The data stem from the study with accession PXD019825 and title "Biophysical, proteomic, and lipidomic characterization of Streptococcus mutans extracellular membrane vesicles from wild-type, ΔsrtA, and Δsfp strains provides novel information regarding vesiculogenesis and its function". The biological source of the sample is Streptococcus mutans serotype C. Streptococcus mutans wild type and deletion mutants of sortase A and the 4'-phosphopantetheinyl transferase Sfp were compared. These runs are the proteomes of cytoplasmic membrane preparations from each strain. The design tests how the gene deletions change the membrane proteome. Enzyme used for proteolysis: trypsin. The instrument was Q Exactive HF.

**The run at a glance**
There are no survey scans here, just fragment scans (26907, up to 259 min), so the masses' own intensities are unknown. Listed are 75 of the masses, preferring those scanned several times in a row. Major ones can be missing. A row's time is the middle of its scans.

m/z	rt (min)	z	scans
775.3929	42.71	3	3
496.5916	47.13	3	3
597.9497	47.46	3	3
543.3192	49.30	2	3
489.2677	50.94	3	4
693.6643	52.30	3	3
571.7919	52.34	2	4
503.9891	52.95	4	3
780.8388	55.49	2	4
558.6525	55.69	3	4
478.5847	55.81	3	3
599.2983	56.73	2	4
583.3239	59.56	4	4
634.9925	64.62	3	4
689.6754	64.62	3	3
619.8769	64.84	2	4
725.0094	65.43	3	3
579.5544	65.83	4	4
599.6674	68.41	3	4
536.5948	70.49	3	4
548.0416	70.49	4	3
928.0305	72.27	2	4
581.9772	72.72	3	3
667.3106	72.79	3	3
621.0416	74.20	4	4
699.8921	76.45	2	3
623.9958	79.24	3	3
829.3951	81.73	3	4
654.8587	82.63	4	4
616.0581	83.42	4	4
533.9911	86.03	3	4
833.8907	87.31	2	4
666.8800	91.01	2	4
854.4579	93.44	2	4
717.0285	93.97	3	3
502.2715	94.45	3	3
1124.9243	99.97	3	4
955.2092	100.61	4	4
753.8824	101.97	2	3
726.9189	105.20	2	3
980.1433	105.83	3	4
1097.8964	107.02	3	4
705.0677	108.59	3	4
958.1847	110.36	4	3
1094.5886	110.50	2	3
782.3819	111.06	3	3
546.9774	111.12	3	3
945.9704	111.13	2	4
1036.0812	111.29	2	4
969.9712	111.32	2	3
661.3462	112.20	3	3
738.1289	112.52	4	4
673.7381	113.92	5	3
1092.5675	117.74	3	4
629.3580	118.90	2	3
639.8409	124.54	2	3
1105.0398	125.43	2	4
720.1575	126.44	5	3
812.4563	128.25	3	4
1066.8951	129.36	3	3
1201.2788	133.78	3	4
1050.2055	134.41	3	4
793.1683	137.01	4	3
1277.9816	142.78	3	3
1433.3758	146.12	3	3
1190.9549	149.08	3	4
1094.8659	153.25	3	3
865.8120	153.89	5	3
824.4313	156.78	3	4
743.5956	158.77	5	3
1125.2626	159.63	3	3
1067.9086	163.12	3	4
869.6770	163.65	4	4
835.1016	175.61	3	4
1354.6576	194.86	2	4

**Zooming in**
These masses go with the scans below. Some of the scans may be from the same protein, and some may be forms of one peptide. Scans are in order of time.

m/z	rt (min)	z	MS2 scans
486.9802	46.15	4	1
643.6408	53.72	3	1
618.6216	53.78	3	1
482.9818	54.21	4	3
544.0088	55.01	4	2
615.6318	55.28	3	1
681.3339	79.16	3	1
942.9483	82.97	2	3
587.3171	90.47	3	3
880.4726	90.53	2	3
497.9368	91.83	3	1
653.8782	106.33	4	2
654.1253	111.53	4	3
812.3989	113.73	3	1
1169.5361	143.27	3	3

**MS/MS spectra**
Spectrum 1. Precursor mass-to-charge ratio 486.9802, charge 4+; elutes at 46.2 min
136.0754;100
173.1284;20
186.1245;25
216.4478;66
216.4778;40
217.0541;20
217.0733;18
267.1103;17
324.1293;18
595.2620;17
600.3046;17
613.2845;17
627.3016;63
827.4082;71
Best candidate: GHM[Oxidation]VTAYENVSLWHER, probability 0.60
Ion assignments:
136.0754	immonium Y
827.4082	y6
627.3016	y4
613.2845	b6
267.1103	internal-HE
595.2620	b6-18

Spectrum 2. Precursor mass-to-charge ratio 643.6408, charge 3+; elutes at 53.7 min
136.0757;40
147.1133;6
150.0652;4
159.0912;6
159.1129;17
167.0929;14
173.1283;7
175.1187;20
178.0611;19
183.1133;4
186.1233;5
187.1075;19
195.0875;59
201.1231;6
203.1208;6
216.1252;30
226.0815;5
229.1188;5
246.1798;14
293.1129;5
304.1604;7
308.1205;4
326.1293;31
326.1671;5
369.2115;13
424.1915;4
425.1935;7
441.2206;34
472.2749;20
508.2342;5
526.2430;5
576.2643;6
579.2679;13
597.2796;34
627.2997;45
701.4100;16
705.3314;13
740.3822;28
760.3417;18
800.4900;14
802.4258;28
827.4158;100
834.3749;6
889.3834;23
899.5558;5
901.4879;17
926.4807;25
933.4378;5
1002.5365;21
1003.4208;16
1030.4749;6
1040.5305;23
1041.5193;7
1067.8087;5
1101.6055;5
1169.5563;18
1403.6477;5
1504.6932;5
Best candidate: GHMVTAYENVSLWHER, probability 0.99
Ion assignments:
827.4158	y6
195.0875	b2
627.2997	y4
136.0757	immonium Y
597.2796	b6
441.2206	y3
326.1293	b3
740.3822	y5
926.4807	y7
889.3834	b8
1040.5305	y8
175.1187	y1
187.1075	internal-VS
1169.5563	y9
760.3417	b7
159.1129	internal-VS-28
1003.4208	b9
167.0929	a2
579.2679	b6-18
304.1604	y2
173.1283	internal-VT-28
425.1935	b4
159.0912	immonium W
201.1231	internal-VT
293.1129	internal-YE
1403.6477	y11
526.2430	b5
1504.6932	y12
508.2342	b5-18
183.1133	internal-VT-18
424.1915	y3-17
308.1205	b3-18
Likely interfering peptide: GKDWEITAEVVTKPEVK, 3+, precursor 643.68. Ions: y1 147.1133, b2 186.1233, y2 246.1798, y4 472.2749, y7 800.4900, y8 899.5558, b9 1030.4749

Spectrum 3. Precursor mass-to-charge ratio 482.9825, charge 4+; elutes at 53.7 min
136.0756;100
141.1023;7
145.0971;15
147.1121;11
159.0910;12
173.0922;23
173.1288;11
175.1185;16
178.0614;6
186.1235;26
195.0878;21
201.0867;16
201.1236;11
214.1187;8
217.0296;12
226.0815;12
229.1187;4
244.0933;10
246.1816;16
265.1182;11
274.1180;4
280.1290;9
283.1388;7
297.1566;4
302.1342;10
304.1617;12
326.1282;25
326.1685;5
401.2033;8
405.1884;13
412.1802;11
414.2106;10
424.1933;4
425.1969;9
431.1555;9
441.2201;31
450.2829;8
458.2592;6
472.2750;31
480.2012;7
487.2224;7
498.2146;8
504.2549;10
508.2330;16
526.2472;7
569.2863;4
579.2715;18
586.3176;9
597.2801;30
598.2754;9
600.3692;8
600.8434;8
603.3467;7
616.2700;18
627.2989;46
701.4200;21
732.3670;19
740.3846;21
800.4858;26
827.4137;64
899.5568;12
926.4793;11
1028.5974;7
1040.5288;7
Same neutral mass as scan 2, in a different charge state and at about the same time. Shared peaks include that scan's y1, y2, y3, y4, y5, y6, y7 and y8.
Best candidate: GHMVTAYENVSLWHER, probability 0.99
Ion assignments:
136.0756	immonium Y
827.4137	y6
627.2989	y4
441.2201	y3
597.2801	b6
326.1282	b3
173.0922	internal-TA
195.0878	b2
740.3846	y5
579.2715	b6-18
175.1185	y1
508.2330	b5-18
145.0971	internal-TA-28
159.0910	immonium W
304.1617	y2
226.0815	internal-EN-18
926.4793	y7
173.1288	internal-VT-28
201.1236	internal-VT
414.2106	y6^2
244.0933	internal-EN
425.1969	b4
214.1187	internal-NV
526.2472	b5
1040.5288	y8
569.2863	a6
424.1933	y3-17
Likely interfering peptide: GKDWEITAEVVTKPEVK, 4+, precursor 483.01. Ions: y1 147.1121, b2 186.1235, y2 246.1816, y4 472.2750, y5 600.3692, b5 616.2700, y6 701.4200, y7 800.4858, y8 899.5568, y9 1028.5974

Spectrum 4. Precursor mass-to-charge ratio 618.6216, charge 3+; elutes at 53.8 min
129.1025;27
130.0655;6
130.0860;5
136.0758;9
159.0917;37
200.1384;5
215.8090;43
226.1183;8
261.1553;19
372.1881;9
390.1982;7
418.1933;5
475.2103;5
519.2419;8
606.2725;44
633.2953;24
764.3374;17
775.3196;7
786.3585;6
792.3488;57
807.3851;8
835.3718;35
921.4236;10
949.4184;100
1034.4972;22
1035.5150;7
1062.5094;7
Best candidate: YSRPEMANIWSEENK, probability 0.99
Ion assignments:
949.4184	b8
792.3488	y6
606.2725	y5
159.0917	immonium W
835.3718	b7
129.1025	y1-18
633.2953	b5
261.1553	y2
764.3374	b6
921.4236	a8
136.0758	immonium Y
372.1881	y3-18
807.3851	a7
519.2419	y4
775.3196	y6-17
390.1982	y3
1062.5094	b9
475.2103	b8^2
418.1933	b7^2
130.0860	y1-17

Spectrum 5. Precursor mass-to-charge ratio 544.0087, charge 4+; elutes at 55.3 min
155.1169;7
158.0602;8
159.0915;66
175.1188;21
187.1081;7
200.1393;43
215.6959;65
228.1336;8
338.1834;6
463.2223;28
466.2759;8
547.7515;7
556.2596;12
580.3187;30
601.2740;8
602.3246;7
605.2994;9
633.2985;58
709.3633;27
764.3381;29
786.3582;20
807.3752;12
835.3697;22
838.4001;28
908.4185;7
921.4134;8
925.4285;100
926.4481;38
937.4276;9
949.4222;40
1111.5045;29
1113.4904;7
Compared with scan 4, the neutral mass is about 319.16 Da heavier. The peaks in common include scan 4's b5, b6, b7 and b8. Shifted by that mass: scan 4's y2 to 580.3187 (y4 here), y3 to 709.3633 (y5 here), y4 to 838.4001 (y6 here), y5 to 925.4285 (y7 here), y6 to 1111.5045 (y8 here).
Best candidate: YSRPEMANIWSEENKYR, probability 0.99
Ion assignments:
925.4285	y7
159.0915	immonium W
633.2985	b5
200.1393	internal-NI-28
949.4222	b8
580.3187	y4
764.3381	b6
1111.5045	y8
838.4001	y6
463.2223	y7^2
709.3633	y5
835.3697	b7
175.1188	y1
807.3752	a7
556.2596	y8^2
605.2994	a5
228.1336	internal-NI
466.2759	y3
908.4185	y7-17
547.7515	y8-17^2
338.1834	y2

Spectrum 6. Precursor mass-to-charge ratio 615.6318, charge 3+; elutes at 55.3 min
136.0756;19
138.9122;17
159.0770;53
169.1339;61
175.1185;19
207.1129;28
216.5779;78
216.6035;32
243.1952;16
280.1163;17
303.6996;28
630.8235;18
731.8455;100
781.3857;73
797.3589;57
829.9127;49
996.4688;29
Best candidate: DAPVSDRYPETIYYR, probability 0.90
Ion assignments:
731.8455	y11^2
781.3857	y12^2
159.0770	a2
829.9127	y13^2
136.0756	immonium Y
175.1185	y1
630.8235	y9^2

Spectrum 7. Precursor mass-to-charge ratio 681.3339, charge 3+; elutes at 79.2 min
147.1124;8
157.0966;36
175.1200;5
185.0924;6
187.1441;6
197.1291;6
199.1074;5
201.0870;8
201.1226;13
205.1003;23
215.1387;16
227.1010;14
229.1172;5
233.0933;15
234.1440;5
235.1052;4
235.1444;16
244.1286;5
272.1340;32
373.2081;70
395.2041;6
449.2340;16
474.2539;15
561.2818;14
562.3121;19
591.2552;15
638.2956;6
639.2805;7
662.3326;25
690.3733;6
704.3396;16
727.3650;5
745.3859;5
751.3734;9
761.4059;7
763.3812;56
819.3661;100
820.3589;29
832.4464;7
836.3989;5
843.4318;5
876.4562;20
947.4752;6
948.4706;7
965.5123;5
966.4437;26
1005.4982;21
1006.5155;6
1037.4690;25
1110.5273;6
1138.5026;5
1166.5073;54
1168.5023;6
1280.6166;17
Best candidate: RN[Deamidated]MTSLDFAEITTSTPEK, probability 0.98
Ion assignments:
819.3661	b7
373.2081	y3
763.3812	y7
1166.5073	b10
272.1340	b2
966.4437	b8
1037.4690	b9
662.3326	y6
205.1003	internal-MT-28
1005.4982	y9
876.4562	y8
704.3396	b6
215.1387	internal-IT
233.0933	internal-MT
474.2539	y4
591.2552	b5
227.1010	internal-PE
561.2818	y5
201.1226	internal-SL
147.1124	y1
201.0870	internal-AE
197.1291	internal-IT-18
187.1441	internal-IT-28
199.1074	internal-TP
229.1172	y4-17^2

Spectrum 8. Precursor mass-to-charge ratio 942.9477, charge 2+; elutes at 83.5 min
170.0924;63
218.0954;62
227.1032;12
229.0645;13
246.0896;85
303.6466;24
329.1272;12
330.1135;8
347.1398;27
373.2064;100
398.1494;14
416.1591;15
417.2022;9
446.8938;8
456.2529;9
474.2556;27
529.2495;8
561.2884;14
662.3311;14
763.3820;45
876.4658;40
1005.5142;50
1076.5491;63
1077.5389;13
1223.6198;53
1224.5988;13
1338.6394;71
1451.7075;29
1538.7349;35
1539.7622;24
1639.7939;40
Relative to scan 7, the neutral mass is about 157.10 Da lighter. Shared peaks include that scan's y3, y4, y5, y6, y7, y8 and y9.
Best candidate: NMTSLDFAEITTSTPEK, probability 0.99
Ion assignments:
373.2064	y3
246.0896	b2
1338.6394	y12
1076.5491	y10
218.0954	a2
1223.6198	y11
1005.5142	y9
763.3820	y7
876.4658	y8
1639.7939	y15
1538.7349	y14
1451.7075	y13
347.1398	b3
474.2556	y4
416.1591	b4-18
561.2884	y5
662.3311	y6
229.0645	b2-17
329.1272	b3-18
227.1032	internal-PE
456.2529	y4-18
529.2495	b5-18
330.1135	b3-17

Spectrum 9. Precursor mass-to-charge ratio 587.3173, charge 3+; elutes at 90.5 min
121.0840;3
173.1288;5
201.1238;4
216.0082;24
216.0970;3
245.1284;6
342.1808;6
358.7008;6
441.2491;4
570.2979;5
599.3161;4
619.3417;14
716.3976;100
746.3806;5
Best candidate: ISGAVGNFANIPPFVEK, probability 0.90
Ion assignments:
716.3976	y6
619.3417	y5
245.1284	internal-PF
358.7008	y6^2
342.1808	internal-PPF
173.1288	a2
746.3806	b8
599.3161	b7
441.2491	internal-PPFV
201.1238	b2
216.0970	internal-SGA

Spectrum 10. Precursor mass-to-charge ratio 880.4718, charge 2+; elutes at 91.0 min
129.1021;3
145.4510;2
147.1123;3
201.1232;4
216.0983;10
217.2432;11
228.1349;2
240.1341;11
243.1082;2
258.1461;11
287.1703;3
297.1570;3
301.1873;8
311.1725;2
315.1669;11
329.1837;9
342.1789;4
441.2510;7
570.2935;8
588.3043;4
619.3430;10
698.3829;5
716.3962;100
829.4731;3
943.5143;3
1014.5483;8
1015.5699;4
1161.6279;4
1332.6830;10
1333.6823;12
The same neutral mass as scan 9, at another charge. The peaks in common include scan 9's b2, y5 and y6.
Best candidate: ISGAVGNFANIPPFVEK, probability 0.99
Ion assignments:
716.3962	y6
1333.6823	y12 iso1
258.1461	b3
315.1669	internal-SGAV
240.1341	b3-18
619.3430	y5
216.0983	internal-SGA
1332.6830	y12
329.1837	b4
1014.5483	y9
570.2935	internal-PPFVE
301.1873	a4
441.2510	internal-PPFV
698.3829	y6-18
1161.6279	y10
201.1232	b2
342.1789	internal-PPF
147.1123	y1
129.1021	y1-18
943.5143	y8
829.4731	y7
228.1349	internal-NI
311.1725	b4-18

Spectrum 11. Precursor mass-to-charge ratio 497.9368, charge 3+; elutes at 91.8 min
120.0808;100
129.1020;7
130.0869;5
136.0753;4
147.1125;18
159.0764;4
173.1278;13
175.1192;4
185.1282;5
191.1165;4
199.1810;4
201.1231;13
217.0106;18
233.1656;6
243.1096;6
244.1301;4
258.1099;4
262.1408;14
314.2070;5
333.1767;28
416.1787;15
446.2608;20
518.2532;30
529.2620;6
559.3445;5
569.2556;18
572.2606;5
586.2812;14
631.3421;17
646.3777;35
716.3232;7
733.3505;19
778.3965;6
Best candidate: KDLDNFLSIIADK, probability 0.90
Ion assignments:
120.0808	immonium F
646.3777	y6
333.1767	y3
446.2608	y4
733.3505	b6
147.1125	y1
569.2556	b5-17
586.2812	b5
262.1408	y2
201.1231	internal-LS
173.1278	internal-LS-28
129.1020	y1-18
716.3232	b6-17
130.0869	y1-17
314.2070	internal-LSI
185.1282	internal-IA
559.3445	y5
244.1301	b2

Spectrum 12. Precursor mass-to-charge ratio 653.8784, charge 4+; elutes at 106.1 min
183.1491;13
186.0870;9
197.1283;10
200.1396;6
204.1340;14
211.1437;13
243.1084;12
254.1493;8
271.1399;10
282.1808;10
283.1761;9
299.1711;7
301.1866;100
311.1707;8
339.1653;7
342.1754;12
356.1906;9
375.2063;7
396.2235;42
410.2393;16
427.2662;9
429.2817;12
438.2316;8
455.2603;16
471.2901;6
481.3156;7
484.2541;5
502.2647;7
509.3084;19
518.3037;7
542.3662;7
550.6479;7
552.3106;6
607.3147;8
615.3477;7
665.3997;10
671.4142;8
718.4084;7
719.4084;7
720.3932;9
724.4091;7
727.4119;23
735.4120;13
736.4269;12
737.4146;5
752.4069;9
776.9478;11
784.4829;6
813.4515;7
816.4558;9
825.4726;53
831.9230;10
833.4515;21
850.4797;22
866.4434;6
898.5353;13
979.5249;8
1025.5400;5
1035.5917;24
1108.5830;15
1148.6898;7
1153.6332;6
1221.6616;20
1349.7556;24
Best candidate: VGNALPLANIPVGTFIHNIELKPGK, probability 0.99
Ion assignments:
301.1866	y3
825.4726	y15^2
396.2235	internal-NALP
1035.5917	y9
727.4119	y13^2
850.4797	b9
833.4515	b9-17
509.3084	internal-PLANI
455.2603	b5
204.1340	y2
898.5353	y8
183.1491	internal-LP-28
211.1437	internal-LP
429.2817	y4
342.1754	b4
736.4269	b8
243.1084	internal-GNA
776.9478	y14^2
665.3997	b7
271.1399	b3
197.1283	internal-PV
282.1808	internal-ALP
427.2662	a5
816.4558	y15-18^2
283.1761	y3-18
356.1906	internal-GNAL
186.0870	internal-NA
671.4142	y6
254.1493	internal-PVG
438.2316	b5-17
615.3477	internal-PVGTFI
550.6479	y15^3
542.3662	y5
518.3037	y9^2
502.2647	internal-PVGTF
1148.6898	y10
719.4084	b8-17
299.1711	internal-NAL
718.4084	y13-18^2
552.3106	b6
784.4829	y7

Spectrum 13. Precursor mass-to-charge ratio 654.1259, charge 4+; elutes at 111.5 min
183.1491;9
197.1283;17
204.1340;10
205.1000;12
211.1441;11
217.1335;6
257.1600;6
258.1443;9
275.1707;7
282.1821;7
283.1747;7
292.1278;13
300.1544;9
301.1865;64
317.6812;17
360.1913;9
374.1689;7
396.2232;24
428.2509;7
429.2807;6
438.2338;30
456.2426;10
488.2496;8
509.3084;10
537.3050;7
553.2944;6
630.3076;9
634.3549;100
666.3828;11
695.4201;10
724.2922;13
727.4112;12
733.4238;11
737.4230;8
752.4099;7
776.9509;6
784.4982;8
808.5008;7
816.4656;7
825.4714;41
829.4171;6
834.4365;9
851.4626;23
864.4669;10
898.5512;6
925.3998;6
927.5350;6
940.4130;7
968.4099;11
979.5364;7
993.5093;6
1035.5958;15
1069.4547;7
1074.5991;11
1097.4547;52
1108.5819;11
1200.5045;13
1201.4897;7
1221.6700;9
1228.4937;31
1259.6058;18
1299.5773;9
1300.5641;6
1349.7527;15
Relative to scan 12, the neutral mass is about 0.99 Da heavier. Shared peaks include that scan's y2, y3, y4, y7, y9, y13^2, y14^2 and y15^2. Moved by the same mass: that scan's b5 to 456.2426, b6 to 553.2944, b7 to 666.3828, b8 to 737.4230, b9 to 851.4626.
Best candidate: VGN[Deamidated]ALPLANIPVGTFIHNIELKPGK, probability 0.95
Ion assignments:
301.1865	y3
825.4714	y15^2
438.2338	b5-18
396.2232	internal-PLAN
851.4626	b9
1035.5958	y9
727.4112	y13^2
666.3828	b7
509.3084	internal-PLANI
456.2426	b5
204.1340	y2
300.1544	internal-N[Deamidated]AL
258.1443	internal-VGT
834.4365	b9-17
784.4982	y7
737.4230	b8
428.2509	a5
283.1747	y3-18
282.1821	internal-ALP
816.4656	y15-18^2
776.9509	y14^2
429.2807	y4
553.2944	b6

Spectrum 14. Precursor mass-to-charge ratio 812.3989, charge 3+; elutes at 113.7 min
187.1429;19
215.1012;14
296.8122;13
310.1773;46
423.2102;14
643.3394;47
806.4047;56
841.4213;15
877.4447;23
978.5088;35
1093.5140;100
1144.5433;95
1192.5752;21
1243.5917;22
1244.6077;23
Best candidate: WVHFGLTSTDVVDTAYGYLYK, probability 0.99
Ion assignments:
1093.5140	y9
1144.5433	b10
806.4047	y6
643.3394	y5
310.1773	y2
978.5088	y8
877.4447	y7
1243.5917	b11
1192.5752	y10
841.4213	b7
215.1012	internal-DV
423.2102	b3

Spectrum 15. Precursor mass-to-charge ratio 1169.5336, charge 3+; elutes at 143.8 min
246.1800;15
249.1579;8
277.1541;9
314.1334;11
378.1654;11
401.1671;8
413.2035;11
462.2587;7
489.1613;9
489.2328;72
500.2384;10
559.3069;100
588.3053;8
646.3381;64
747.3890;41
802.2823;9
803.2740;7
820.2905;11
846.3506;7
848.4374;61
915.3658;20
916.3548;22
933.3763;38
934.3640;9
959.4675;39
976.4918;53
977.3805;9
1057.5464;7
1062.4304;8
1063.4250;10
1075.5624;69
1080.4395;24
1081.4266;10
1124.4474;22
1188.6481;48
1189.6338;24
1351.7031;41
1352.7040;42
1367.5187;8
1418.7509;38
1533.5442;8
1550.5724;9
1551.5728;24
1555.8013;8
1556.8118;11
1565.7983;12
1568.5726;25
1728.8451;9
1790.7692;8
Best candidate: TMGDDWNLFDGDSNPLYDVYIVQTTSPSEVK, probability 0.99
Ion assignments:
559.3069	y5
489.2328	internal-PLYD
1075.5624	y10
646.3381	y6
848.4374	y8
976.4918	y9
1188.6481	y11
1352.7040	y12 iso1
1351.7031	y12
747.3890	y7
959.4675	y9-17
933.3763	b8
1568.5726	b14
1551.5728	b14-17
1080.4395	b9
916.3548	b8-17
915.3658	b8-18
246.1800	y2
1565.7983	y14
378.1654	internal-YDV
413.2035	internal-PSEV
314.1334	internal-PSE
820.2905	b7
1063.4250	b9-17
1728.8451	y15
1550.5724	b14-18
277.1541	internal-LY
802.2823	b7-18
249.1579	internal-LY-28
1367.5187	b12
588.3053	internal-PLYDV
1062.4304	b9-18
401.1671	internal-SPSE
803.2740	b7-17
1057.5464	y10-18
462.2587	y4

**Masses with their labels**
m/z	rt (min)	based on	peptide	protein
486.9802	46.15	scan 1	GHM[Oxidation]VTAYENVSLWHER (uncertain)	purB, if the peptide is right
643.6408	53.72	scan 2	GHMVTAYENVSLWHER	purB
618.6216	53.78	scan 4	YSRPEMANIWSEENK	purB
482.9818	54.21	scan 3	GHMVTAYENVSLWHER	purB
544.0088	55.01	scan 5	YSRPEMANIWSEENKYR	purB
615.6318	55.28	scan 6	DAPVSDRYPETIYYR	Glycosyltransferase family 8 protein (A0AAX1K3Z9)
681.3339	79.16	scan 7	RN[Deamidated]MTSLDFAEITTSTPEK	rplB
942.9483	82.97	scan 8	NMTSLDFAEITTSTPEK	rplB
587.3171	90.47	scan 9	ISGAVGNFANIPPFVEK	purB
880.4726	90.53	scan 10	ISGAVGNFANIPPFVEK	purB
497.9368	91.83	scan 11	KDLDNFLSIIADK	purB
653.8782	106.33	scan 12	VGNALPLANIPVGTFIHNIELKPGK	rplB
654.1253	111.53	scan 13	VGN[Deamidated]ALPLANIPVGTFIHNIELKPGK	rplB
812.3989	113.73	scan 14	WVHFGLTSTDVVDTAYGYLYK	purB
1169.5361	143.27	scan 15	TMGDDWNLFDGDSNPLYDVYIVQTTSPSEVK	ftsX

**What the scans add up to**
- Scans 2, 3, 4, 5, 9, 10, 11 and 14: 6 peptides of Adenylosuccinate lyase (purB, P72478). These scans cover residues 5-21, 87-107, 115-127, 180-196 and 286-301 of its 432 residues. Scan 1 may belong here too.
- Scans 7, 8, 12 and 13: 3 peptides of Large ribosomal subunit protein uL2 (rplB, A0AAX1K108). These scans cover residues 14-31 and 126-150 of its 277 residues.